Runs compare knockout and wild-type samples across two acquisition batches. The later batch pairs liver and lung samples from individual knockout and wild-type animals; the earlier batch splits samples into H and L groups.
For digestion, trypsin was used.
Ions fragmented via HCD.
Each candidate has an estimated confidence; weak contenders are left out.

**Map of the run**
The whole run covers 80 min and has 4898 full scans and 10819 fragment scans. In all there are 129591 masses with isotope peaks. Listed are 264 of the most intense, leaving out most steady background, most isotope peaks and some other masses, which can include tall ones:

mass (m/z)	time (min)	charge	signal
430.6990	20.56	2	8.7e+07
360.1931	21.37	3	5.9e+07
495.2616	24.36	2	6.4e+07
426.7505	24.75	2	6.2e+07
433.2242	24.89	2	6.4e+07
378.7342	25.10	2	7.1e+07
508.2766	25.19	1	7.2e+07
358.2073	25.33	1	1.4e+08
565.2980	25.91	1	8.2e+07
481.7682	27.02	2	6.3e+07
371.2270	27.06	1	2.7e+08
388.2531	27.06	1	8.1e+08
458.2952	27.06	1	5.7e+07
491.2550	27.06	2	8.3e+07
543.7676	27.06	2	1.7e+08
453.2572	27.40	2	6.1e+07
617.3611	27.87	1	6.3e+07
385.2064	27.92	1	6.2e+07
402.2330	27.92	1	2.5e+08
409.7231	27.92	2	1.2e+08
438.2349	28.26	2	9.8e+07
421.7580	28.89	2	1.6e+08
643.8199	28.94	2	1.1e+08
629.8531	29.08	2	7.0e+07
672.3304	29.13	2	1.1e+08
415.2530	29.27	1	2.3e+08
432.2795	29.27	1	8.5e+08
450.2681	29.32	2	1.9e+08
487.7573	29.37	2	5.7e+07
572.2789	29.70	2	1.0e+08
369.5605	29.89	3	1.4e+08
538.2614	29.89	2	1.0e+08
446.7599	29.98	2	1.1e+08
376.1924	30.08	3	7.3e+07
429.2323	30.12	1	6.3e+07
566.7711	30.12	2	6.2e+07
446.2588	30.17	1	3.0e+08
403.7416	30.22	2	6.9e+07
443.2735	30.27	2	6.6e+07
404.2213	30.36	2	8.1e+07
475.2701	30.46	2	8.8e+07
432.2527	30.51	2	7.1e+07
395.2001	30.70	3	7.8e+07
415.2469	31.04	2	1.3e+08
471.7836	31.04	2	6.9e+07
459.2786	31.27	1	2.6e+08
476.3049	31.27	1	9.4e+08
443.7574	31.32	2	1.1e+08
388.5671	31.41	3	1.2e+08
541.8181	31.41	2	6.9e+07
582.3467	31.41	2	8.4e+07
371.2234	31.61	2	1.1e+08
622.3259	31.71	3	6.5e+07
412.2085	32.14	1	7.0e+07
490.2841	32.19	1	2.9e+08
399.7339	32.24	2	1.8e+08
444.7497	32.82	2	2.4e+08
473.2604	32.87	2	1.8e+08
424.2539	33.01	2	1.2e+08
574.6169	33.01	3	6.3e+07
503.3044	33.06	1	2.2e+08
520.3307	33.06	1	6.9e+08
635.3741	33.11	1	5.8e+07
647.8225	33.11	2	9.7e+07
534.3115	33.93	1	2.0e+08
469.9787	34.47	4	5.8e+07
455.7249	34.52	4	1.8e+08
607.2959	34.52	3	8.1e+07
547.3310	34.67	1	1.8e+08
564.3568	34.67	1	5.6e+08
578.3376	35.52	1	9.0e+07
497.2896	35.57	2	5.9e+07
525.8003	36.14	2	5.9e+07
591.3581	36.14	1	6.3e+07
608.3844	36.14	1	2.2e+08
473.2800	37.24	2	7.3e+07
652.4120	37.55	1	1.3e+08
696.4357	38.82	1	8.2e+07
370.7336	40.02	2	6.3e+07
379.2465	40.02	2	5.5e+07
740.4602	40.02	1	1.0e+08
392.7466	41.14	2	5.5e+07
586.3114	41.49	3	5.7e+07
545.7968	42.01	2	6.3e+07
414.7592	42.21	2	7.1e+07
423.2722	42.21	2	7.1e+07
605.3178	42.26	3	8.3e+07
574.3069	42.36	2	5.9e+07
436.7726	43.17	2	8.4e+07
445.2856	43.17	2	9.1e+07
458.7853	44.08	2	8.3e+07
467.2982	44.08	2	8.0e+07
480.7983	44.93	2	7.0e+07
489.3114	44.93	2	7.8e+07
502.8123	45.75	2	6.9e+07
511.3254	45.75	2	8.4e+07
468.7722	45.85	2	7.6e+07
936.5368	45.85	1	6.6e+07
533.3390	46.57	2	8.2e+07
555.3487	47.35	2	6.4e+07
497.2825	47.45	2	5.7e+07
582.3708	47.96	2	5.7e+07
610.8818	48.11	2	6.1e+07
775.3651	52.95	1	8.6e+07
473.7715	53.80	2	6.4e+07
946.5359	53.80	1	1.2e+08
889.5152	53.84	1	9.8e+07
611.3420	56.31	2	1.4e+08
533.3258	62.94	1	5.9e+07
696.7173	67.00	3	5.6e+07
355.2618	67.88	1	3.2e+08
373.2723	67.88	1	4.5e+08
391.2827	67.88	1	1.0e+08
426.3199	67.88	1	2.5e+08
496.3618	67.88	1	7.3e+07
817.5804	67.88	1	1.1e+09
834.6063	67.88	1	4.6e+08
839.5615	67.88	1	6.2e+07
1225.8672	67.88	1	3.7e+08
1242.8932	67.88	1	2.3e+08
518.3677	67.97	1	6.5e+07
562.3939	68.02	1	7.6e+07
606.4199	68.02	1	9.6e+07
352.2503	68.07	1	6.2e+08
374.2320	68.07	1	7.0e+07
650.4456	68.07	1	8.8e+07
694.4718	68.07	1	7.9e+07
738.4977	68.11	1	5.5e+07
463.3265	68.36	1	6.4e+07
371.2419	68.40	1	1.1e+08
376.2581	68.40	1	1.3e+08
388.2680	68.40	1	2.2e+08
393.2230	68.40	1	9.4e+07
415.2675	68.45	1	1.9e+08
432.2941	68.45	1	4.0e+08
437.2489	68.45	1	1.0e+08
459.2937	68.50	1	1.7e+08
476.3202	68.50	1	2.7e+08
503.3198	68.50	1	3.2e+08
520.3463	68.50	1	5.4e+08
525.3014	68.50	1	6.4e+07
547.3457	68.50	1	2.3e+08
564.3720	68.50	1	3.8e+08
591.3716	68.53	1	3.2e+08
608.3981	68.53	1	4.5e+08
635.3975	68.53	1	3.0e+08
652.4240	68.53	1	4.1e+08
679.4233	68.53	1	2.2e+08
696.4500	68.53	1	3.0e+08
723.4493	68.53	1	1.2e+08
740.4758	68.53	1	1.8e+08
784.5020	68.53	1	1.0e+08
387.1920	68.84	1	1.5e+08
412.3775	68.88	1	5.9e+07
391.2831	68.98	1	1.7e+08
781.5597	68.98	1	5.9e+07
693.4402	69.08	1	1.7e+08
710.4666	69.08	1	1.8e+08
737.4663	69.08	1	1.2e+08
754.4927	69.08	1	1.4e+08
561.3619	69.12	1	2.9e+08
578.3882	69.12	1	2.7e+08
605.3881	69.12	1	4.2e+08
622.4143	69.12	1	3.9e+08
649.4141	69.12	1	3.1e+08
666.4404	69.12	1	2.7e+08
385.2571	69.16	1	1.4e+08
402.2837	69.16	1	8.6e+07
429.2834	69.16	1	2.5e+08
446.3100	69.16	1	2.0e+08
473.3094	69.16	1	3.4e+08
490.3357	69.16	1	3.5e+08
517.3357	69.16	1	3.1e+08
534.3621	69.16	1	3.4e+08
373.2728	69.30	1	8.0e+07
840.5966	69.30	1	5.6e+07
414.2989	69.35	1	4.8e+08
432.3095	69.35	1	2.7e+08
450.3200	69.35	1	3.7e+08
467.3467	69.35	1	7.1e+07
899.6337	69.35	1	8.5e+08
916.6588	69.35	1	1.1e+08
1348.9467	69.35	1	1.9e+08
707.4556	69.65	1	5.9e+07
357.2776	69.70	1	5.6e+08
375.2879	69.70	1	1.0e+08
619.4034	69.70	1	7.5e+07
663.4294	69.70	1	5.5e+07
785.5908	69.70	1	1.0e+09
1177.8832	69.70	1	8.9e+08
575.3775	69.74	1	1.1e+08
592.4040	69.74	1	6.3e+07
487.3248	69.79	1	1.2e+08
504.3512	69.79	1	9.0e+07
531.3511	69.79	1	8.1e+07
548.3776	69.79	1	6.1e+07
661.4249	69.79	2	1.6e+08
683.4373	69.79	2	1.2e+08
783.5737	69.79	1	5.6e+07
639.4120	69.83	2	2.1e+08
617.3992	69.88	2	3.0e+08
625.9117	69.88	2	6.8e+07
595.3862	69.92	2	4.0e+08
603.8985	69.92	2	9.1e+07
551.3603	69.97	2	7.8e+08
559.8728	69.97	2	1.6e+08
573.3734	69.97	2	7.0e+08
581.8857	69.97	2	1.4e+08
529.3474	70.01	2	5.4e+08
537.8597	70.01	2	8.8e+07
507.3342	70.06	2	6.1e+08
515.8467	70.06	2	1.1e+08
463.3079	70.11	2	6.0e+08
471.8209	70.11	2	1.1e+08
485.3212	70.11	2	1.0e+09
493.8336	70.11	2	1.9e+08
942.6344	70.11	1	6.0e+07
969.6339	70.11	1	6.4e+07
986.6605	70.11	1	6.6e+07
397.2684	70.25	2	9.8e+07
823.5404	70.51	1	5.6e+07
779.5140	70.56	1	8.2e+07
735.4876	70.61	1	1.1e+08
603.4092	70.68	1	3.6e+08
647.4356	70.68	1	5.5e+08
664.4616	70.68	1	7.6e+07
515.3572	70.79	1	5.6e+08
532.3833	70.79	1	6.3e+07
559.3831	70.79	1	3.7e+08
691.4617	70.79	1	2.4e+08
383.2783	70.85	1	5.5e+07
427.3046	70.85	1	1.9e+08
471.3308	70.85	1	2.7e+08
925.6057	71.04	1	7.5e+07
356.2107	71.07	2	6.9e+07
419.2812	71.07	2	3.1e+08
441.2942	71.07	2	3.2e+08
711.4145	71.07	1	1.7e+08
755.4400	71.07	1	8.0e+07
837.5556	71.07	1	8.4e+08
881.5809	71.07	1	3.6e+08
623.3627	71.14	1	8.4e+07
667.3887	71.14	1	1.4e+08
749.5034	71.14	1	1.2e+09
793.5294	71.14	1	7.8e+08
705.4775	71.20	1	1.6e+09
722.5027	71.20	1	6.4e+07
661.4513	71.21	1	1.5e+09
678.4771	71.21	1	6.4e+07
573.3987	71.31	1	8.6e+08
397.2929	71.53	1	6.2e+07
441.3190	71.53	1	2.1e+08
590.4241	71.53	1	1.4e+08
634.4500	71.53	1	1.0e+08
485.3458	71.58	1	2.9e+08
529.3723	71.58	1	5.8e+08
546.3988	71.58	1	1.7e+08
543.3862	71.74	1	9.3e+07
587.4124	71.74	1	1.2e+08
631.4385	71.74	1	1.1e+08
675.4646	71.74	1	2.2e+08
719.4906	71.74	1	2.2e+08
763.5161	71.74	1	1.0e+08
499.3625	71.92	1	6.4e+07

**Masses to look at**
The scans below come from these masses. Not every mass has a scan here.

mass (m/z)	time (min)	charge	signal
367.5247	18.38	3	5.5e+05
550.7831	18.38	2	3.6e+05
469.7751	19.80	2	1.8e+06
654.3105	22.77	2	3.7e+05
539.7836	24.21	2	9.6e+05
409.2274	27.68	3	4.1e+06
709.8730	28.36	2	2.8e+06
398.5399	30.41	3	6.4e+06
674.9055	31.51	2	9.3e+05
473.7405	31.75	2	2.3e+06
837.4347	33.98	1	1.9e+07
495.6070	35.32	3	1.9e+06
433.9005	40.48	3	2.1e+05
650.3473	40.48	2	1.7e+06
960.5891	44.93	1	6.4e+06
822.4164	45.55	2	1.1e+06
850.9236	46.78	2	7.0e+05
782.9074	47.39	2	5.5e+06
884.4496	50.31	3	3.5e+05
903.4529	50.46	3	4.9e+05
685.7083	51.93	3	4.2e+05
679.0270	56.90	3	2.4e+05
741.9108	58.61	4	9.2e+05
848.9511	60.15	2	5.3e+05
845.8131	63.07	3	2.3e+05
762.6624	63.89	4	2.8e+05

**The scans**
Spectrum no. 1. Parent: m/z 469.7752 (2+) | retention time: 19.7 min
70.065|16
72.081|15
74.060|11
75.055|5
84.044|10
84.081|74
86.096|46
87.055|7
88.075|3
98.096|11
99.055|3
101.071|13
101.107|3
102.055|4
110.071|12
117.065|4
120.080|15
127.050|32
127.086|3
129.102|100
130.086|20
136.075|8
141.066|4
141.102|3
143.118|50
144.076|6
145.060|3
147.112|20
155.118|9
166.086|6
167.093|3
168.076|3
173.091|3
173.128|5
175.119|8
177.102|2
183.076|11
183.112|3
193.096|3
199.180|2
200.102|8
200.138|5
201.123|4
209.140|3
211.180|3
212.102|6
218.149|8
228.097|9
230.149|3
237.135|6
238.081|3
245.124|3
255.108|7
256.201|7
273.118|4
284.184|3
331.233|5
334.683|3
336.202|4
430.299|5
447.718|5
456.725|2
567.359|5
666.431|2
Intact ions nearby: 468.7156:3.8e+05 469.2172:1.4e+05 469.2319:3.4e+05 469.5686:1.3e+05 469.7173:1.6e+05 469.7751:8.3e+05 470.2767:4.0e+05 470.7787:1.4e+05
What it could be:
#1 [Carbamidomethyl]-NTVHVLAK - 70%
#2 none of these - 30%
Peak labels:
m/z 72.081: immonium V
m/z 74.060: immonium T
m/z 84.081: immonium K-NH3
m/z 86.096: immonium L/I
m/z 87.055: immonium N
m/z 101.107: immonium K
m/z 110.071: immonium H
m/z 129.102: y1-H2O
m/z 130.086: y1-NH3
m/z 144.076: a1
m/z 147.112: y1
m/z 200.138: y2-H2O
m/z 201.123: y2-NH3
m/z 218.149: y2
m/z 245.124: a2
m/z 255.108: b2-H2O
m/z 273.118: b2
m/z 284.184: y5 2+
m/z 331.233: y3
m/z 336.202: int(VHV)
m/z 430.299: y4
m/z 567.359: y5
m/z 666.431: y6

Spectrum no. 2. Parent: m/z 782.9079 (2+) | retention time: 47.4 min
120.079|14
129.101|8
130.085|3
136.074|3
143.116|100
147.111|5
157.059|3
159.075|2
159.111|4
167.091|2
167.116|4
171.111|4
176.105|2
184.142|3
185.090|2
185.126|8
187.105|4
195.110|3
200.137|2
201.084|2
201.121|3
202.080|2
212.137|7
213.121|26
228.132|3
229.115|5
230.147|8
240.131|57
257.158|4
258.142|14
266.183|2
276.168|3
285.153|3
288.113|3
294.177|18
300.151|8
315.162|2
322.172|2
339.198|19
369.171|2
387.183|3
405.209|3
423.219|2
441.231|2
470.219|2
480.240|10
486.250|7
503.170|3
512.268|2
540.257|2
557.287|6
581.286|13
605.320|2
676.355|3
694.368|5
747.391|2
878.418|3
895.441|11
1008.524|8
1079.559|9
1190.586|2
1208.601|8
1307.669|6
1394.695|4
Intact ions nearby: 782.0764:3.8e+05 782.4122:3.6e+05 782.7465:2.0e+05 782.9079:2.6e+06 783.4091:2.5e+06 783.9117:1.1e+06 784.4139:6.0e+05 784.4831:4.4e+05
What it could be:
#1 [Carbamidomethyl]-LSVEALNSLTGEFK - 85%
#2 none of these - 15%
Peak labels:
m/z 120.079: immonium F
m/z 129.101: y1-H2O
m/z 130.085: y1-NH3
m/z 143.116: a1
m/z 147.111: y1
m/z 159.075: int(TG)
m/z 159.111: int(SV-CO)
m/z 171.111: b1
m/z 185.126: int(AL)
m/z 187.105: int(SV)
m/z 200.137: int(LN-CO)
m/z 201.084: int(EA)
m/z 201.121: int(SL)
m/z 202.080: int(NS)
m/z 228.132: int(LN)
m/z 229.115: int(VE)
m/z 230.147: a2
m/z 240.131: b2-H2O
m/z 258.142: b2
m/z 276.168: y2-H2O
m/z 288.113: int(TGE)
m/z 294.177: y2
m/z 300.151: int(VEA)
m/z 315.162: int(LNS)
m/z 339.198: b3-H2O
m/z 387.183: int(SVEA)
m/z 405.209: y3-H2O
m/z 423.219: y3
m/z 480.240: y4
m/z 486.250: b4
m/z 557.287: b5
m/z 581.286: y5
m/z 676.355: y6-H2O
m/z 694.368: y6
m/z 878.418: y8-NH3
m/z 895.441: y8
m/z 1008.524: y9
m/z 1079.559: y10
m/z 1190.586: y11-H2O
m/z 1208.601: y11
m/z 1307.669: y12
m/z 1394.695: y13

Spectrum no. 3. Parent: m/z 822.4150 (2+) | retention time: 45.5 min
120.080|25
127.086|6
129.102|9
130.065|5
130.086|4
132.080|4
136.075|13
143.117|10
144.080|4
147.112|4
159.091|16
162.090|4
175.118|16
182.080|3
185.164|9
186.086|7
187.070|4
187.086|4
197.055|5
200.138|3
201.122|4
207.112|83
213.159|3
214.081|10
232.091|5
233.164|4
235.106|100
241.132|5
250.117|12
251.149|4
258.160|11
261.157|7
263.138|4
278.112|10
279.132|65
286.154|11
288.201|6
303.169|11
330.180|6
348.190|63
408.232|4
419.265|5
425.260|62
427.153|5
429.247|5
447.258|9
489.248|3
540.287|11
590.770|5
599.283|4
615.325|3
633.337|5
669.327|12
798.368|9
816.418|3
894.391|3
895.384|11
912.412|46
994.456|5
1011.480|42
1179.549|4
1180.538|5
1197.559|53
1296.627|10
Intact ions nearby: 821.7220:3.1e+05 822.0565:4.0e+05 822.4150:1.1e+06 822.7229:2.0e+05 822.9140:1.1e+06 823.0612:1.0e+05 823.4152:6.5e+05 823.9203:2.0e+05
What it could be:
#1 SFLVWVNEEDHLR - 99%
Peak labels:
m/z 120.080: immonium F
m/z 159.091: immonium W
m/z 175.118: y1
m/z 185.164: int(LV-CO)
m/z 207.112: a2
m/z 213.159: int(LV)
m/z 233.164: int(FL-CO)
m/z 235.106: b2
m/z 251.149: int(HL)
m/z 258.160: int(VW-CO)
m/z 261.157: int(FL)
m/z 286.154: int(VW)
m/z 288.201: y2
m/z 330.180: b3-H2O
m/z 348.190: b3
m/z 408.232: y3-NH3
m/z 419.265: a4
m/z 425.260: y3
m/z 429.247: b4-H2O
m/z 447.258: b4
m/z 540.287: y4
m/z 590.770: y9-NH3 2+
m/z 599.283: y9 2+
m/z 615.325: b5-H2O
m/z 633.337: b5
m/z 669.327: y5
m/z 798.368: y6
m/z 895.384: y7-NH3
m/z 912.412: y7
m/z 994.456: y8-NH3
m/z 1011.480: y8
m/z 1179.549: y9-H2O
m/z 1180.538: y9-NH3
m/z 1197.559: y9
m/z 1296.627: y10

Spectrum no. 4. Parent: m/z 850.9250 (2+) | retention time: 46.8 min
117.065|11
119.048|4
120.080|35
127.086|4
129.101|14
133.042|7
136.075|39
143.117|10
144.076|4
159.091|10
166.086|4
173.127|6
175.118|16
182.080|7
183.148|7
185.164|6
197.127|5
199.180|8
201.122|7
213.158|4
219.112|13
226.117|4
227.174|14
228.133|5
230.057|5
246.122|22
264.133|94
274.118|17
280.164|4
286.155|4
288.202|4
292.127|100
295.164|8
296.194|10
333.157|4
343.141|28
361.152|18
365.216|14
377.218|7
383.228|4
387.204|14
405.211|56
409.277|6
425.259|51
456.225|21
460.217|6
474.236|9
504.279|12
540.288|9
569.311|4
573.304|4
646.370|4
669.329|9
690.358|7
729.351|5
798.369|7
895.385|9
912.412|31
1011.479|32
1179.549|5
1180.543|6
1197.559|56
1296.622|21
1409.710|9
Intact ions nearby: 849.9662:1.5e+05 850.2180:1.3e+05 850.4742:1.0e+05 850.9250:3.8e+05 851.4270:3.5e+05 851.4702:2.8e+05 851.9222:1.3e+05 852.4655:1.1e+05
Relative to scan 3, the neutral mass is about 57.02 Da heavier. The peaks in common include scan 3's y3, y4, y5, y6, y7, y8, y9 and y10. Moved by the same mass: scan 3's b2 to 292.127, b3 to 405.211, b4 to 504.279, b5 to 690.358.
What it could be:
#1 [Carbamidomethyl]-SFLVWVNEEDHLR - 70%
#2 none of these - 30%
Peak labels:
m/z 117.065: a1
m/z 120.080: immonium F
m/z 159.091: immonium W
m/z 175.118: y1
m/z 185.164: int(LV-CO)
m/z 213.158: int(LV)
m/z 264.133: a2
m/z 274.118: b2-H2O
m/z 286.155: int(VW)
m/z 288.202: y2
m/z 292.127: b2
m/z 377.218: a3
m/z 387.204: b3-H2O
m/z 405.211: b3
m/z 425.259: y3
m/z 504.279: b4
m/z 540.288: y4
m/z 669.329: y5
m/z 690.358: b5
m/z 798.369: y6
m/z 895.385: y7-NH3
m/z 912.412: y7
m/z 1011.479: y8
m/z 1179.549: y9-H2O
m/z 1180.543: y9-H2O M+1
m/z 1197.559: y9
m/z 1296.622: y10
m/z 1409.710: y11

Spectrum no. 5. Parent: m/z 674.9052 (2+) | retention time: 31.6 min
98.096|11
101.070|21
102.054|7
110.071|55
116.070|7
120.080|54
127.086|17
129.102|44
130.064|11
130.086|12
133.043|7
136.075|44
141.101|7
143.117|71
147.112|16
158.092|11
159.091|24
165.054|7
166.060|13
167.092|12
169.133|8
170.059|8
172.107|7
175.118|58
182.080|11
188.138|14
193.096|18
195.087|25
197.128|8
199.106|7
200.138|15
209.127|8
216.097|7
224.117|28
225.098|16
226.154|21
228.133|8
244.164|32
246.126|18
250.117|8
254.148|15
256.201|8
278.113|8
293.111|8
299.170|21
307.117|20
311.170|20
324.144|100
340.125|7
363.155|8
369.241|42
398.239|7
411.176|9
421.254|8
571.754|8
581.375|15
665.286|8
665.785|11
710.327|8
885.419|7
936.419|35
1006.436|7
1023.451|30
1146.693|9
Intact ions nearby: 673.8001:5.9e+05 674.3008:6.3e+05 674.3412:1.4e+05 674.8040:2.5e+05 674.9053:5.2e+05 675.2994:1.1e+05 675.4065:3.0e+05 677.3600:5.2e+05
What it could be:
#1 [Carbamidomethyl]-LQVVDRPLPVR - 55%
#2 none of these - 45%
Peak labels:
m/z 101.070: immonium Q
m/z 143.117: a1
m/z 158.092: y1-NH3
m/z 175.118: y1
m/z 299.170: b2
m/z 369.241: y6 2+
m/z 398.239: b3
m/z 581.375: y5

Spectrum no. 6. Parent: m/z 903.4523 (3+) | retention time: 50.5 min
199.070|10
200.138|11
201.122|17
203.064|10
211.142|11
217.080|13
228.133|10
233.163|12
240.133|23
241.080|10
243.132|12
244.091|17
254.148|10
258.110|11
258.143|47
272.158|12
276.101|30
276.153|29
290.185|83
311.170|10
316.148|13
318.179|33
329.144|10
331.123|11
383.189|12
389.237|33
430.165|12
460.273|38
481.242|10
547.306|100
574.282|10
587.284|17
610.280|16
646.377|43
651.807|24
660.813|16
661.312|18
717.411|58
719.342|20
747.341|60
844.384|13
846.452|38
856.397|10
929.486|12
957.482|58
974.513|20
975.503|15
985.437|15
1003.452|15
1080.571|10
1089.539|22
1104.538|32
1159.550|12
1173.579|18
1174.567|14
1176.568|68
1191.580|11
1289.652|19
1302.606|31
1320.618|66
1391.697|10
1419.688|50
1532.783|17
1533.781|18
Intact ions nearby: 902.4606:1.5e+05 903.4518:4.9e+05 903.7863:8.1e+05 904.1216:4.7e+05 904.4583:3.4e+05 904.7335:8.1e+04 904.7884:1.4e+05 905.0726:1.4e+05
What it could be:
#1 [Carbamidomethyl]-LFYEHPIFSEVISDQEAVSALEK - 70%
#2 none of these - 30%
Peak labels:
m/z 199.070: int(SE-H2O)
m/z 201.122: int(IS)
m/z 203.064: int(SD)
m/z 211.142: int(PI)
m/z 217.080: int(SE)
m/z 243.132: int(LE)
m/z 244.091: int(DQ)
m/z 254.148: int(SAL-H2O)
m/z 258.143: y2-H2O
m/z 272.158: int(SAL)
m/z 276.153: y2
m/z 290.185: a2
m/z 316.148: int(SEV)
m/z 318.179: b2
m/z 329.144: int(QEA)
m/z 331.123: int(SDQ)
m/z 389.237: y3
m/z 460.273: y4
m/z 481.242: b3
m/z 547.306: y5
m/z 574.282: int(PIFSE)
m/z 587.284: b9-H2O 2+
m/z 610.280: b4
m/z 646.377: y6
m/z 651.807: b10-H2O 2+
m/z 660.813: b10 2+
m/z 661.312: b10 2+ M+1
m/z 717.411: y7
m/z 747.341: b5
m/z 846.452: y8
m/z 929.486: a7
m/z 957.482: b7
m/z 974.513: y9
m/z 1089.539: y10
m/z 1104.538: b8
m/z 1159.550: y11-NH3
m/z 1176.568: y11
m/z 1191.580: b9
m/z 1289.652: y12
m/z 1302.606: b10-H2O
m/z 1320.618: b10
m/z 1391.697: a11
m/z 1419.688: b11
m/z 1532.783: b12
m/z 1533.781: b12 M+1

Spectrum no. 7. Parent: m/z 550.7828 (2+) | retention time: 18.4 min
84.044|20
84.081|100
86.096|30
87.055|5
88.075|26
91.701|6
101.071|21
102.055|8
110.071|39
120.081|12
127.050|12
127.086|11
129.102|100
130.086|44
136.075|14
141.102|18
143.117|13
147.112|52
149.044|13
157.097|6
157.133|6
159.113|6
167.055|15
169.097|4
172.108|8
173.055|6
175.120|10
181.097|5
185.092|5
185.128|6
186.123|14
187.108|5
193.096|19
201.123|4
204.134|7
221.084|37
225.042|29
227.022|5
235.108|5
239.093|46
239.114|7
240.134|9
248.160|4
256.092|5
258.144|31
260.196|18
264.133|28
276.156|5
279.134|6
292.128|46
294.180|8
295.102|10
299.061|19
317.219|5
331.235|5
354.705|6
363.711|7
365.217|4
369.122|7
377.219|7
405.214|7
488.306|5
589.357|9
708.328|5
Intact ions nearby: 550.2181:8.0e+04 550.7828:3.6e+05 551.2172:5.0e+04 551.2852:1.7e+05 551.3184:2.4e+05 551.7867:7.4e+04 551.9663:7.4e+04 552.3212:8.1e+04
What it could be:
#1 GDTTHTLVEK - 99%
Peak labels:
m/z 84.044: immonium E-H2O
m/z 84.081: immonium K-NH3
m/z 86.096: immonium L/I
m/z 102.055: immonium E
m/z 110.071: immonium H
m/z 129.102: y1-H2O
m/z 130.086: y1-NH3
m/z 147.112: y1
m/z 173.055: b2
m/z 256.092: b3-H2O
m/z 258.144: y2-H2O
m/z 276.156: y2
m/z 354.705: y6-H2O 2+
m/z 363.711: y6 2+
m/z 488.306: y4
m/z 589.357: y5
m/z 708.328: b7-H2O

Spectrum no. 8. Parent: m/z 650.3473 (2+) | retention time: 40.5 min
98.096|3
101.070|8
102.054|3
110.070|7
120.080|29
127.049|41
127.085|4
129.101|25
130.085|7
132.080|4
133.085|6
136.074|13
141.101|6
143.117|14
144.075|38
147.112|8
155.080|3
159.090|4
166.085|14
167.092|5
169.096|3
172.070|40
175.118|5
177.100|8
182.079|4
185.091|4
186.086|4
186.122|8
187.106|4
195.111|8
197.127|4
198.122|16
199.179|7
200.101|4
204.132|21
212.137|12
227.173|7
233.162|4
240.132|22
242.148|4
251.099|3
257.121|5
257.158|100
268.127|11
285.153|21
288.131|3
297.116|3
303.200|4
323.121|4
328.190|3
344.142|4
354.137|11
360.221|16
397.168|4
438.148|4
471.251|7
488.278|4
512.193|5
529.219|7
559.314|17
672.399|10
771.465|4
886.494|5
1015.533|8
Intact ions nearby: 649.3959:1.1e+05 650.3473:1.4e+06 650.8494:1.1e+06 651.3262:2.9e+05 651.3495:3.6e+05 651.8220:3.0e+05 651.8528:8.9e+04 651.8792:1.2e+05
What it could be:
#1 [Carbamidomethyl]-NIEDVIAQGVGK - 85%
#2 none of these - 15%
Peak labels:
m/z 101.070: immonium Q
m/z 102.054: immonium E
m/z 129.101: y1-H2O
m/z 130.085: y1-NH3
m/z 144.075: a1
m/z 147.112: y1
m/z 172.070: b1
m/z 186.086: int(QG)
m/z 186.122: y2-H2O
m/z 187.106: y2-NH3
m/z 200.101: int(AQ)
m/z 204.132: y2
m/z 257.121: int(AQG)
m/z 257.158: a2
m/z 268.127: b2-NH3
m/z 285.153: b2
m/z 303.200: y3
m/z 328.190: y7-NH3 2+
m/z 344.142: int(EDV)
m/z 360.221: y4
m/z 397.168: b3-NH3
m/z 471.251: y5-NH3
m/z 488.278: y5
m/z 512.193: b4-NH3
m/z 529.219: b4
m/z 559.314: y6
m/z 672.399: y7
m/z 771.465: y8
m/z 886.494: y9
m/z 1015.533: y10

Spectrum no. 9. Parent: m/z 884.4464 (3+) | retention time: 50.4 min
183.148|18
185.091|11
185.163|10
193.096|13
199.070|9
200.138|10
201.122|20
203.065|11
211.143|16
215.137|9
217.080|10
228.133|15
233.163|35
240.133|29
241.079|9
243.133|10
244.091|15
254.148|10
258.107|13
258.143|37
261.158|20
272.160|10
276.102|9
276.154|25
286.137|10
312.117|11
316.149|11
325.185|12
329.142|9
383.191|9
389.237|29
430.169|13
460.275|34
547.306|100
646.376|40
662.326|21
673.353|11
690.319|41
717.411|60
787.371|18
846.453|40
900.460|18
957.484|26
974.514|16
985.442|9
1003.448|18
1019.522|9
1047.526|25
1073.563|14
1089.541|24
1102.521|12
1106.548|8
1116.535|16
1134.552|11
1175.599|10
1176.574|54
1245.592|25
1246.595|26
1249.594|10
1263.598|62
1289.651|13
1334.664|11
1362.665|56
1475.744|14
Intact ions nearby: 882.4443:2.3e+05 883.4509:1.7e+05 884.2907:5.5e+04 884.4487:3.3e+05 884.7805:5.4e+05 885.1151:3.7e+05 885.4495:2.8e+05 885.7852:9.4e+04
What it could be:
#1 LFYEHPIFSEVISDQEAVSALEK - 99%
Peak labels:
m/z 183.148: int(PI-CO)
m/z 199.070: int(SE-H2O)
m/z 201.122: int(IS)
m/z 203.065: int(SD)
m/z 211.143: int(PI)
m/z 215.137: int(LE-CO)
m/z 217.080: int(SE)
m/z 233.163: a2
m/z 243.133: int(LE)
m/z 244.091: int(DQ)
m/z 254.148: int(SAL-H2O)
m/z 258.107: int(QE)
m/z 258.143: y2-H2O
m/z 261.158: b2
m/z 272.160: int(SAL)
m/z 276.154: y2
m/z 316.149: int(SEV)
m/z 329.142: int(QEA)
m/z 389.237: y3
m/z 430.169: int(YEH)
m/z 460.275: y4
m/z 547.306: y5
m/z 646.376: y6
m/z 662.326: a5
m/z 673.353: int(PIFSEV)
m/z 690.319: b5
m/z 717.411: y7
m/z 787.371: b6
m/z 846.453: y8
m/z 900.460: b7
m/z 957.484: y9-NH3
m/z 974.514: y9
m/z 1047.526: b8
m/z 1089.541: y10
m/z 1116.535: b9-H2O
m/z 1134.552: b9
m/z 1176.574: y11
m/z 1245.592: b10-H2O
m/z 1246.595: b10-H2O M+1
m/z 1263.598: b10
m/z 1289.651: y12
m/z 1334.664: a11
m/z 1362.665: b11
m/z 1475.744: b12

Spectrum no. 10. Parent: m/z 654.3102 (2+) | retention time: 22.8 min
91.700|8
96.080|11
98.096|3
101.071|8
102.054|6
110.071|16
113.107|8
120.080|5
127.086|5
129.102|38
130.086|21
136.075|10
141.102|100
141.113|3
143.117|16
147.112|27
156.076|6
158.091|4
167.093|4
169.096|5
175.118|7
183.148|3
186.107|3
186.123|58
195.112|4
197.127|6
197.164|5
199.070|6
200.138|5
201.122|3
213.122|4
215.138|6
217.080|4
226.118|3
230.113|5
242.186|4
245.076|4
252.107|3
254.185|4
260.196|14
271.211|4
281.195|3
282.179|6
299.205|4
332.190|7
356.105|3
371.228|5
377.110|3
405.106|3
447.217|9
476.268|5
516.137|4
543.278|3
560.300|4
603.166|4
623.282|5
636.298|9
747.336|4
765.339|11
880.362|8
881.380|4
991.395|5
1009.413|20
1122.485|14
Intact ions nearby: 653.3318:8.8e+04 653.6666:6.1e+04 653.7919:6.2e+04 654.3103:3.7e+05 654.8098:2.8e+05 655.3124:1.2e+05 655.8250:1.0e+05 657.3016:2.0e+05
What it could be:
#1 [Carbamidomethyl]-KLEDEC[Carbamidomethyl]SELK - 85%
#2 none of these - 15%
Peak labels:
m/z 102.054: immonium E
m/z 129.102: y1-H2O
m/z 130.086: y1-NH3
m/z 147.112: y1
m/z 186.123: b1
m/z 242.186: y2-H2O
m/z 260.196: y2
m/z 271.211: a2
m/z 281.195: b2-H2O
m/z 282.179: b2-NH3
m/z 299.205: b2
m/z 371.228: y3-H2O
m/z 377.110: int(EC[Carbamidomethyl]S)
m/z 405.106: int(DEC[Carbamidomethyl])
m/z 476.268: y4
m/z 543.278: b4
m/z 636.298: y5
m/z 747.336: y6-H2O
m/z 765.339: y6
m/z 880.362: y7
m/z 991.395: y8-H2O
m/z 1009.413: y8
m/z 1122.485: y9

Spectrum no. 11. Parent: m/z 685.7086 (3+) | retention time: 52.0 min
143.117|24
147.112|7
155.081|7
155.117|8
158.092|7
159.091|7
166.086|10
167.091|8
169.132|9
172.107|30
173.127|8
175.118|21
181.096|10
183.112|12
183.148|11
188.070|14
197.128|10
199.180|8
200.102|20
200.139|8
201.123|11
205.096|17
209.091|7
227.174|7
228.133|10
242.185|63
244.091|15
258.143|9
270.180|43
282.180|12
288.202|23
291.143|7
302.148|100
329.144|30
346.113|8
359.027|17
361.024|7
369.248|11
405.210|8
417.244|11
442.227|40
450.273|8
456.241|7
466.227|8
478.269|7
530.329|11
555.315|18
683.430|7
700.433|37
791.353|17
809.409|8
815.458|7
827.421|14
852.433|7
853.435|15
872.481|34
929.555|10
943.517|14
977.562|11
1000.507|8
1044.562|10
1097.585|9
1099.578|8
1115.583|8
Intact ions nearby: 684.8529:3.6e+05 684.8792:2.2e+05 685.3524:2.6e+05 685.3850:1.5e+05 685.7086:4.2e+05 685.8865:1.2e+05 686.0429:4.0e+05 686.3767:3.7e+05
What it could be:
#1 [Carbamidomethyl]-AAELIANSLATAGDGLIELR - 75%
#2 none of these - 25%
Peak labels:
m/z 158.092: y1-NH3
m/z 172.107: a2
m/z 175.118: y1
m/z 200.102: b2
m/z 244.091: int(AGD)
m/z 288.202: y2
m/z 329.144: b3
m/z 417.244: y3
m/z 442.227: b4
m/z 530.329: y4
m/z 555.315: b5
m/z 700.433: y6
m/z 809.409: b8-H2O
m/z 815.458: y7
m/z 827.421: b8
m/z 872.481: y8
m/z 943.517: y9
m/z 1044.562: y10
m/z 1097.585: y11-H2O

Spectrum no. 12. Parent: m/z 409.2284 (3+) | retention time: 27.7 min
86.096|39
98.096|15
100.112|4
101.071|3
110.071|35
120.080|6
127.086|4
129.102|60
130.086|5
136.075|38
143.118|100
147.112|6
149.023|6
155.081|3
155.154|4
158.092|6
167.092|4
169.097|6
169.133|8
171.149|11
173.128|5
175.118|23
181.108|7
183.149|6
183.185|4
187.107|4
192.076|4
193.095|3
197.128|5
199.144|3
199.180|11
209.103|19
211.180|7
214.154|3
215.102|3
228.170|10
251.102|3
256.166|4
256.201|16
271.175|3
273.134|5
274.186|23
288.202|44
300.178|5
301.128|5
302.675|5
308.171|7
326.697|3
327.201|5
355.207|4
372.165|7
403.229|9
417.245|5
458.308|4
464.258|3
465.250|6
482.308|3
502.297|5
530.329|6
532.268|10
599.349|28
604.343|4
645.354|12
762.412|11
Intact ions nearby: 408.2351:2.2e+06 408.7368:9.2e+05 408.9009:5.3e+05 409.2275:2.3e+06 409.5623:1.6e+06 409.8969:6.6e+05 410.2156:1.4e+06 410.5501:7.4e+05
What it could be:
#1 [Carbamidomethyl]-VVAHYPVEVR - 50%
#2 VVAH[Carbamidomethyl]YPVEVR - 10%
#3 none of these - 40%
The peaks do not settle the modification site.
Peak labels (top candidate):
m/z 110.071: immonium H
m/z 129.102: a1
m/z 136.075: immonium Y
m/z 158.092: y1-NH3
m/z 175.118: y1
m/z 228.170: a2
m/z 256.166: b2
m/z 274.186: y2
m/z 300.178: y5 2+
m/z 308.171: int(VAH)
m/z 327.201: b3
m/z 372.165: int(AHY)
m/z 403.229: y3
m/z 464.258: b4
m/z 502.297: y4
m/z 599.349: y5
m/z 762.412: y6

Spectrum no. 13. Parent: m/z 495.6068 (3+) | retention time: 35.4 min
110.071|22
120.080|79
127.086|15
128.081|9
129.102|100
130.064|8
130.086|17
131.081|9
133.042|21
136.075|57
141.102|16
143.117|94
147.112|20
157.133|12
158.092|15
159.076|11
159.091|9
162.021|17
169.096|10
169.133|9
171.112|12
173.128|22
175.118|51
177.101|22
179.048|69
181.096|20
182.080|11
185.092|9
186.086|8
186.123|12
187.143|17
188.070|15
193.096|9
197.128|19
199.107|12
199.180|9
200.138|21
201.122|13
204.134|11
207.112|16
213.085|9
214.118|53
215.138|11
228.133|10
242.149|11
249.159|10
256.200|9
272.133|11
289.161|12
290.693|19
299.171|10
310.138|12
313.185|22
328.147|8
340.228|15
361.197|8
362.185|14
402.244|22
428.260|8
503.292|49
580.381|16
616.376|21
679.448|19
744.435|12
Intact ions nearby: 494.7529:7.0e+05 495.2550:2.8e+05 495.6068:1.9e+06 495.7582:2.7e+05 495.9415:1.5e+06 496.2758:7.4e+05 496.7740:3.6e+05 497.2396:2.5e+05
What it could be:
#1 [Carbamidomethyl]-VGVPTETGALTLNR - 70%
#2 none of these - 30%
Peak labels:
m/z 129.102: a1
m/z 158.092: y1-NH3
m/z 175.118: y1
m/z 186.123: a2
m/z 214.118: b2
m/z 242.149: int(GAL)
m/z 272.133: y2-NH3
m/z 289.161: y2
m/z 310.138: int(PTE-H2O)
m/z 313.185: b3
m/z 328.147: int(PTE)
m/z 402.244: y3
m/z 503.292: y4
m/z 616.376: y5
m/z 744.435: y7

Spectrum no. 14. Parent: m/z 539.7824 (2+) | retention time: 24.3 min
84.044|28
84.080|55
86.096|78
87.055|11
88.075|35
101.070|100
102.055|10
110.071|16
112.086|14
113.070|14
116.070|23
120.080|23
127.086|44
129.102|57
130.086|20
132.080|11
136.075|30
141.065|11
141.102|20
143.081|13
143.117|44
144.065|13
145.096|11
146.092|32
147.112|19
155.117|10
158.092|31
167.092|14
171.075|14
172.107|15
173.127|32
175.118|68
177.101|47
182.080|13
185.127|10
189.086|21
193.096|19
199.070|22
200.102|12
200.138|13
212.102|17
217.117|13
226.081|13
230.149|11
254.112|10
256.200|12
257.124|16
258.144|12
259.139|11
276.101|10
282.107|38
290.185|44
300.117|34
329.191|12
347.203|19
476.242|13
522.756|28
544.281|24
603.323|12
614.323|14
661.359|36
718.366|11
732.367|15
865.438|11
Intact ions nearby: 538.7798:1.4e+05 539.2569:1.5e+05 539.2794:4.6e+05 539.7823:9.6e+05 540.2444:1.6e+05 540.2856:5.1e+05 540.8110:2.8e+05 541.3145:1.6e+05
What it could be:
#1 [Carbamidomethyl]-RFLEEATR - 85%
#2 none of these - 15%
Peak labels:
m/z 84.044: immonium E-H2O
m/z 86.096: immonium L/I
m/z 102.055: immonium E
m/z 112.086: immonium R-NH3
m/z 120.080: immonium F
m/z 158.092: y1-NH3
m/z 175.118: y1
m/z 259.139: y2-NH3
m/z 329.191: y3-H2O
m/z 347.203: y3
m/z 476.242: y4
m/z 603.323: b4
m/z 718.366: y6
m/z 732.367: b5
m/z 865.438: y7

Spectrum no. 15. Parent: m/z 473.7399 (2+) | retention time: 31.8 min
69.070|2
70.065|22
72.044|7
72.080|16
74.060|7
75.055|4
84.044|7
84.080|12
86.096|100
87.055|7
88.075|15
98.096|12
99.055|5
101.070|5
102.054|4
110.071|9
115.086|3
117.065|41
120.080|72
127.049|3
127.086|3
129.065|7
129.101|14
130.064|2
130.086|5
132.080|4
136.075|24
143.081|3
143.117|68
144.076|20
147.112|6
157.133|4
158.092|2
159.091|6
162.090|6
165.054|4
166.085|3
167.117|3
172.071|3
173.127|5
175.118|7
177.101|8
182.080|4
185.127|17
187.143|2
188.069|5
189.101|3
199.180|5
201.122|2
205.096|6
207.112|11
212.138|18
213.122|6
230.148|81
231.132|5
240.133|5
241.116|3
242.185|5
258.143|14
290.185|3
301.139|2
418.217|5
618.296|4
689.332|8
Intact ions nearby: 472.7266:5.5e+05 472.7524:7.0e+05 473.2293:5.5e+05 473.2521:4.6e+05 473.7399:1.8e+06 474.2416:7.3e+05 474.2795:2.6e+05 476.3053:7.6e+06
What it could be:
#1 [Carbamidomethyl]-SLAAEWGR - 35%
#2 none of these - 65%
Peak labels:
m/z 84.044: immonium E-H2O
m/z 86.096: immonium L/I
m/z 102.054: immonium E
m/z 117.065: a1
m/z 158.092: y1-NH3
m/z 159.091: immonium W
m/z 175.118: y1
m/z 230.148: a2
m/z 240.133: b2-H2O
m/z 258.143: b2
m/z 301.139: y5-NH3 2+
m/z 418.217: y3
m/z 618.296: y5
m/z 689.332: y6

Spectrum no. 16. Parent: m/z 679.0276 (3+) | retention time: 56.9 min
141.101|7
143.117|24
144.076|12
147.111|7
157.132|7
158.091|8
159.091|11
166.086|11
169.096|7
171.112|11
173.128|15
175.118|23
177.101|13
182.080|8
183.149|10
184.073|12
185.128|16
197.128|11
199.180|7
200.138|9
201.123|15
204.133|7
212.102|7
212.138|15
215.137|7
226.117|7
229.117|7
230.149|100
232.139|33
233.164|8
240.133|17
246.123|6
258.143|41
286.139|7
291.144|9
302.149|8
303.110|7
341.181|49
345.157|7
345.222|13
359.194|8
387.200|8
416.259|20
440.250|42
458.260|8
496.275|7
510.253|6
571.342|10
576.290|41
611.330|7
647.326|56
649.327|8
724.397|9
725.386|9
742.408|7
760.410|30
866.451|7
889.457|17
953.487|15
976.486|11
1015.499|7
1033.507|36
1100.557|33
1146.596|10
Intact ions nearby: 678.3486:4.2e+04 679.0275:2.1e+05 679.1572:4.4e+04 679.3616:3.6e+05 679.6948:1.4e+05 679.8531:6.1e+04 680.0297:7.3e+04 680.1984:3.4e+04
What it could be:
#1 [Carbamidomethyl]-SITVIGGGFLGSELAC[Carbamidomethyl]ALGR - 75%
#2 none of these - 25%
Peak labels:
m/z 143.117: int(IG-CO)
m/z 157.132: int(LA-CO)
m/z 158.091: y1-NH3
m/z 171.112: int(IG)
m/z 173.128: int(TV-CO)
m/z 175.118: y1
m/z 185.128: int(LA)
m/z 197.128: int(IT-H2O)
m/z 201.123: int(TV)
m/z 215.137: int(IT)
m/z 230.149: a2
m/z 232.139: y2
m/z 240.133: b2-H2O
m/z 258.143: b2
m/z 303.110: int(AC[Carbamidomethyl]A)
m/z 341.181: b3-H2O
m/z 345.157: int(LAC[Carbamidomethyl])
m/z 345.222: y3
m/z 359.194: b3
m/z 416.259: y4
m/z 440.250: b4-H2O
m/z 458.260: b4
m/z 571.342: b5
m/z 576.290: y5
m/z 647.326: y6
m/z 724.397: b8-H2O
m/z 742.408: b8
m/z 760.410: y7
m/z 889.457: y8
m/z 976.486: y9
m/z 1015.499: y10-H2O
m/z 1033.507: y10

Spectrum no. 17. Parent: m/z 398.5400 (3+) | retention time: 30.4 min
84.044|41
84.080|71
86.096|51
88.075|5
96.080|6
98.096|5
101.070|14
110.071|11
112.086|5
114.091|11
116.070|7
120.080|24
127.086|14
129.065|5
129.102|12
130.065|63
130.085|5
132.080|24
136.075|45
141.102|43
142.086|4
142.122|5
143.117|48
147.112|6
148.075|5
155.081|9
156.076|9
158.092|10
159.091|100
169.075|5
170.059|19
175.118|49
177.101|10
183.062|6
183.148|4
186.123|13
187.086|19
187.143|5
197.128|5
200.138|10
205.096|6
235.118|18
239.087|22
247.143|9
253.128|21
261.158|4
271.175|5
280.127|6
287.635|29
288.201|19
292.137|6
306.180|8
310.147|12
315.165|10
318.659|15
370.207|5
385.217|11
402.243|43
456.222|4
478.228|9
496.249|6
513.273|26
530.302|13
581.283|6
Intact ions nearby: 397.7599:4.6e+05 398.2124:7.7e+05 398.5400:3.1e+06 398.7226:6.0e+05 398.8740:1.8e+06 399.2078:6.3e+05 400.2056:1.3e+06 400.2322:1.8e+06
What it could be:
#1 [Carbamidomethyl]-KEYWQNLR - 65%
#2 KE[Carbamidomethyl]YWQNLR - 15%
#3 K[Carbamidomethyl]EYWQNLR - 10%
The peaks do not settle the modification site.
Peak labels (top candidate):
m/z 84.044: immonium E-H2O
m/z 84.080: immonium K-NH3
m/z 86.096: immonium L/I
m/z 101.070: immonium Q
m/z 112.086: immonium R-NH3
m/z 136.075: immonium Y
m/z 158.092: y1-NH3
m/z 159.091: immonium W
m/z 175.118: y1
m/z 186.123: b1
m/z 271.175: y2-NH3
m/z 288.201: y2
m/z 315.165: b2
m/z 385.217: y3-NH3
m/z 402.243: y3
m/z 478.228: b3
m/z 513.273: y4-NH3
m/z 530.302: y4

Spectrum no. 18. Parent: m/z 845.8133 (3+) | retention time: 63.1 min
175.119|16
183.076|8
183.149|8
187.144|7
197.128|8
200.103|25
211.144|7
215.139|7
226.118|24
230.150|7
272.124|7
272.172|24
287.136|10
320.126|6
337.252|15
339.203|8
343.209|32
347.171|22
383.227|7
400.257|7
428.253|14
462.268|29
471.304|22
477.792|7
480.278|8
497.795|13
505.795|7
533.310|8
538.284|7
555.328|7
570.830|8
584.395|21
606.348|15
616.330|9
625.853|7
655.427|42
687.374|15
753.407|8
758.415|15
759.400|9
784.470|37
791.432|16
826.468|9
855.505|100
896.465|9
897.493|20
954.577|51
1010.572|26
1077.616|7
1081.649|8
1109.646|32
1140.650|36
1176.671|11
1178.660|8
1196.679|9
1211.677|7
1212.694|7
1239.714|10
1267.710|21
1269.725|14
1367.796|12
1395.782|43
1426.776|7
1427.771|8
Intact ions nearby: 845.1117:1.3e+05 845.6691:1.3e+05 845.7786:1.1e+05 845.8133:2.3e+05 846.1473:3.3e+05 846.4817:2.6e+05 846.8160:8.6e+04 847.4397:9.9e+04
What it could be:
#1 [Acetyl]-AAPQLFRALVSAQWVAEALKAPR - 99%
Peak labels:
m/z 175.119: y1
m/z 200.103: int(AQ)
m/z 226.118: int(PQ)
m/z 272.124: int(AEA)
m/z 272.172: y2
m/z 287.136: int(SAQ)
m/z 339.203: int(PQL)
m/z 343.209: y3
m/z 428.253: y8 2+
m/z 471.304: y4
m/z 477.792: y9 2+
m/z 505.795: b9 2+
m/z 555.328: b10 2+
m/z 570.830: y10 2+
m/z 584.395: y5
m/z 625.853: b12-NH3 2+
m/z 655.427: y6
m/z 784.470: y7
m/z 791.432: b14 2+
m/z 826.468: b7
m/z 855.505: y8
m/z 897.493: b8
m/z 954.577: y9
m/z 1010.572: b9
m/z 1081.649: a10
m/z 1109.646: b10
m/z 1140.650: y10
m/z 1178.660: b11-H2O
m/z 1196.679: b11
m/z 1211.677: y22 2+
m/z 1267.710: b12
m/z 1395.782: b13
m/z 1426.776: y13
m/z 1427.771: y13 M+1

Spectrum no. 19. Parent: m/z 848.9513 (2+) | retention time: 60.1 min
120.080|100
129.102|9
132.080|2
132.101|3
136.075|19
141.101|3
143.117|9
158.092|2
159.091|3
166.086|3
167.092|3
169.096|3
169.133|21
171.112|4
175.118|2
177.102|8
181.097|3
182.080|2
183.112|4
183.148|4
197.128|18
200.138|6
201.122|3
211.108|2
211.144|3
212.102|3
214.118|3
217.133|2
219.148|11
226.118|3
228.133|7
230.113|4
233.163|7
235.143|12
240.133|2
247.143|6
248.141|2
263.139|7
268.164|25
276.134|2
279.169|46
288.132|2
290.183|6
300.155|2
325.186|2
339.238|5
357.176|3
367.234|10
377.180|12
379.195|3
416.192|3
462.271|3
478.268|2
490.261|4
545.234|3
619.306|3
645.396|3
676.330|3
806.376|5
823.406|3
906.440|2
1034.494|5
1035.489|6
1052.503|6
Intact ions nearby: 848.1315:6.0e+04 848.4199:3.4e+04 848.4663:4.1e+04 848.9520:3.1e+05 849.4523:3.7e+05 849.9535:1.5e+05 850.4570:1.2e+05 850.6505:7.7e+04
What it could be:
#1 YVNLEGFTQPVAVFL - 99%
Peak labels:
m/z 120.080: immonium F
m/z 132.101: y1
m/z 136.075: immonium Y
m/z 143.117: int(VA-CO)
m/z 169.133: int(PV-CO)
m/z 171.112: int(VA)
m/z 197.128: int(PV)
m/z 200.138: int(NL-CO)
m/z 212.102: int(TQ-H2O)
m/z 214.118: int(VN)
m/z 219.148: int(VF-CO)
m/z 226.118: int(QP)
m/z 228.133: int(NL)
m/z 230.113: int(TQ)
m/z 235.143: a2
m/z 247.143: int(VF)
m/z 263.139: b2
m/z 268.164: int(PVA)
m/z 279.169: y2
m/z 300.155: int(LEG)
m/z 325.186: int(QPV)
m/z 357.176: int(NLE)
m/z 367.234: int(PVAV)
m/z 377.180: b3
m/z 462.271: a4
m/z 490.261: b4
m/z 619.306: b5
m/z 645.396: y6
m/z 676.330: b6
m/z 806.376: b7-NH3
m/z 906.440: b8-H2O
m/z 1034.494: b9-H2O
m/z 1035.489: b9-H2O M+1
m/z 1052.503: b9

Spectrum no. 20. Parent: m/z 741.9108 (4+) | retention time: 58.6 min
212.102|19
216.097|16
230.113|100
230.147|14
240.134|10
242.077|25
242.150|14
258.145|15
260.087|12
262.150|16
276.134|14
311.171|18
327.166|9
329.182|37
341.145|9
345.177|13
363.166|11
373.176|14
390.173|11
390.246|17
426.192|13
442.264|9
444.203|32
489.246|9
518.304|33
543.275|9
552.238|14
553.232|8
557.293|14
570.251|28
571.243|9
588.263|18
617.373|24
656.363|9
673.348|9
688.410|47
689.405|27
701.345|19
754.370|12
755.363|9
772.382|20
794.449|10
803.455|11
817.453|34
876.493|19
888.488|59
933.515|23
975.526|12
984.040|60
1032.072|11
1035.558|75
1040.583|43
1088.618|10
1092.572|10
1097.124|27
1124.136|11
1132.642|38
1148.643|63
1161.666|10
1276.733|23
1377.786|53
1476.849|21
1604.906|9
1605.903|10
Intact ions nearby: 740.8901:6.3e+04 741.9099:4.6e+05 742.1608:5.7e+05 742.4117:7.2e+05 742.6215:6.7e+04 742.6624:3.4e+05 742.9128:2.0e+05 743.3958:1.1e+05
What it could be:
#1 [Carbamidomethyl]-TAVDSGIALLTNFQVTKLFAEAVQKSR - 60%
#2 none of these - 40%
Peak labels:
m/z 212.102: b2-H2O
m/z 216.097: int(TN)
m/z 230.113: b2
m/z 240.134: int(SGI-H2O)
m/z 242.077: int(DSG-H2O)
m/z 242.150: int(GIA)
m/z 258.145: int(SGI)
m/z 260.087: int(DSG)
m/z 262.150: y2
m/z 276.134: int(FQ)
m/z 311.171: b3-H2O
m/z 329.182: b3
m/z 363.166: int(TNF)
m/z 390.246: y3
m/z 442.264: int(LLTN)
m/z 489.246: int(NFQV)
m/z 518.304: y4
m/z 570.251: b6-H2O
m/z 588.263: b6
m/z 617.373: y5
m/z 656.363: y17 3+
m/z 673.348: a7
m/z 688.410: y6
m/z 701.345: b7
m/z 754.370: b8-H2O
m/z 772.382: b8
m/z 794.449: y14-NH3 2+
m/z 817.453: y7
m/z 876.493: y15 2+
m/z 888.488: y8
m/z 933.515: y16 2+
m/z 975.526: y17-NH3 2+
m/z 984.040: y17 2+
m/z 1032.072: y18-NH3 2+
m/z 1035.558: y9
m/z 1040.583: y18 2+
m/z 1088.618: y19-NH3 2+
m/z 1097.124: y19 2+
m/z 1124.136: y20-NH3 2+
m/z 1132.642: y20 2+
m/z 1148.643: y10
m/z 1276.733: y11
m/z 1377.786: y12
m/z 1476.849: y13
m/z 1604.906: y14
m/z 1605.903: y14 M+1

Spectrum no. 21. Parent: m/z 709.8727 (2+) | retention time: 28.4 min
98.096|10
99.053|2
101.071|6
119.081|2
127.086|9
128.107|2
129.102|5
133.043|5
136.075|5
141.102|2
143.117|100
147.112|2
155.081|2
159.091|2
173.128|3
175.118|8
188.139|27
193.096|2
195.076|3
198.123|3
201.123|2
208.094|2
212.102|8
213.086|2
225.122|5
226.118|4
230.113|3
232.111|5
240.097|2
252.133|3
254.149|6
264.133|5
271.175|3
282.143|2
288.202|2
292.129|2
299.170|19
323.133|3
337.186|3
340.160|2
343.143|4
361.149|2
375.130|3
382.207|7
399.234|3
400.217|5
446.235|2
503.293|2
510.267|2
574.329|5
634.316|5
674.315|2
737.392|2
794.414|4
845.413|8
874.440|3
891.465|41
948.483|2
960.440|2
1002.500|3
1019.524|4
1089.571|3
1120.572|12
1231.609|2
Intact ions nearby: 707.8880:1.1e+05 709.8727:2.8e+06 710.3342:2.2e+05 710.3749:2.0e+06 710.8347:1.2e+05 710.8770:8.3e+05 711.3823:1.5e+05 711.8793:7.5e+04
What it could be:
#1 [Carbamidomethyl]-IQTQPGYANTLR - 75%
#2 none of these - 25%
Peak labels:
m/z 101.071: immonium Q
m/z 127.086: int(PG-CO)
m/z 136.075: immonium Y
m/z 143.117: a1
m/z 155.081: int(PG)
m/z 175.118: y1
m/z 198.123: int(QP-CO)
m/z 212.102: int(QT-H2O)
m/z 226.118: int(QP)
m/z 230.113: int(QT)
m/z 271.175: a2
m/z 282.143: b2-NH3
m/z 288.202: y2
m/z 292.129: int(GYA)
m/z 299.170: b2
m/z 382.207: b3-H2O
m/z 400.217: b3
m/z 446.235: y8 2+
m/z 503.293: y4
m/z 510.267: y9 2+
m/z 574.329: y5
m/z 737.392: y6
m/z 794.414: y7
m/z 845.413: b7
m/z 874.440: y8-NH3
m/z 891.465: y8
m/z 1002.500: y9-NH3
m/z 1019.524: y9
m/z 1120.572: y10
m/z 1231.609: y11-NH3

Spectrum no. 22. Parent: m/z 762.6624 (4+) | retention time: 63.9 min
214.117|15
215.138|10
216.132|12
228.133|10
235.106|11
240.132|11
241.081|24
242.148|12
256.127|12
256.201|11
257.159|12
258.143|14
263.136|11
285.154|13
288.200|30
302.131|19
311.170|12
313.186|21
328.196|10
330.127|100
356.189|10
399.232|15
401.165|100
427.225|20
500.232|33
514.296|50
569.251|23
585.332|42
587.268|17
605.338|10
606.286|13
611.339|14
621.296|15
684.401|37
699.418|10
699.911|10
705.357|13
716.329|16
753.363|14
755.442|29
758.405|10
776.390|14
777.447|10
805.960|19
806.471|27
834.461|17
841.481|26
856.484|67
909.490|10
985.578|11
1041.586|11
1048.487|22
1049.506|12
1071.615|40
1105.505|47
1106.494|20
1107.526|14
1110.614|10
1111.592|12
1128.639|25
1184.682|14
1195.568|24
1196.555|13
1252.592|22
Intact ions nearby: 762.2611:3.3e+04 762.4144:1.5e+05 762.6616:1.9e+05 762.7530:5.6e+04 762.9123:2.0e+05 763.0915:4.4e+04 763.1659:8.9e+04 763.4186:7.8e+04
What it could be:
#1 SDQ[Deamidated]ALSFLKDFLAGGVAAAISKTAVAPIER - 65%
#2 SDQALSFLKDFLAGGVAAAISKTAVAPIER as its M+1 isotope - 10%
#3 none of these - 25%
Either deamidation, or the instrument picked a heavier isotope.
Peak labels (top candidate):
m/z 214.117: int(GGV)
m/z 228.133: int(GVA)
m/z 242.148: int(LAG)
m/z 285.154: int(AGGV)
m/z 313.186: int(VAAA)
m/z 399.232: y3-H2O
m/z 514.296: y4
m/z 585.332: y5
m/z 684.401: y6
m/z 699.418: y14 2+
m/z 755.442: y7
m/z 758.405: precursor-NH3 4+
m/z 776.390: b15 2+
m/z 777.447: y16 2+
m/z 805.960: y17 2+
m/z 841.481: y18 2+
m/z 856.484: y8
m/z 1071.615: y10
m/z 1184.682: y11

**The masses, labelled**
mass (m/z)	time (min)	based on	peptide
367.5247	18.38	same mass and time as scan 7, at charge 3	GDTTHTLVEK
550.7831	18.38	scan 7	GDTTHTLVEK
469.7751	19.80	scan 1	[Carbamidomethyl]-NTVHVLAK (uncertain)
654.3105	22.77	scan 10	[Carbamidomethyl]-KLEDEC[Carbamidomethyl]SELK
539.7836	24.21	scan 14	[Carbamidomethyl]-RFLEEATR
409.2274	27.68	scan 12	[Carbamidomethyl]-VVAHYPVEVR (uncertain)
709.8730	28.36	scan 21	[Carbamidomethyl]-IQTQPGYANTLR (uncertain)
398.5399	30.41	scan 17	[Carbamidomethyl]-KEYWQNLR (site uncertain)
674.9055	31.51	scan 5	[Carbamidomethyl]-LQVVDRPLPVR (uncertain)
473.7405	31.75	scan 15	[Carbamidomethyl]-SLAAEWGR (only a guess)
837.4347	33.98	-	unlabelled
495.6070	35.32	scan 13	[Carbamidomethyl]-VGVPTETGALTLNR (uncertain)
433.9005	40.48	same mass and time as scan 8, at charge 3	[Carbamidomethyl]-NIEDVIAQGVGK
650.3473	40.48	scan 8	[Carbamidomethyl]-NIEDVIAQGVGK
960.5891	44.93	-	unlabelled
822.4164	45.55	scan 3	SFLVWVNEEDHLR
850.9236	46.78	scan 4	[Carbamidomethyl]-SFLVWVNEEDHLR (uncertain)
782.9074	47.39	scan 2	[Carbamidomethyl]-LSVEALNSLTGEFK
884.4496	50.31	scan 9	LFYEHPIFSEVISDQEAVSALEK
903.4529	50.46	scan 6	[Carbamidomethyl]-LFYEHPIFSEVISDQEAVSALEK (uncertain)
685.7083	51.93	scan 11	[Carbamidomethyl]-AAELIANSLATAGDGLIELR (uncertain)
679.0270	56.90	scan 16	[Carbamidomethyl]-SITVIGGGFLGSELAC[Carbamidomethyl]ALGR (uncertain)
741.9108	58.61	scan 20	[Carbamidomethyl]-TAVDSGIALLTNFQVTKLFAEAVQKSR (uncertain)
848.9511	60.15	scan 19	YVNLEGFTQPVAVFL
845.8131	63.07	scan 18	[Acetyl]-AAPQLFRALVSAQWVAEALKAPR
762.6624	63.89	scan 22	SDQ[Deamidated]ALSFLKDFLAGGVAAAISKTAVAPIER (uncertain)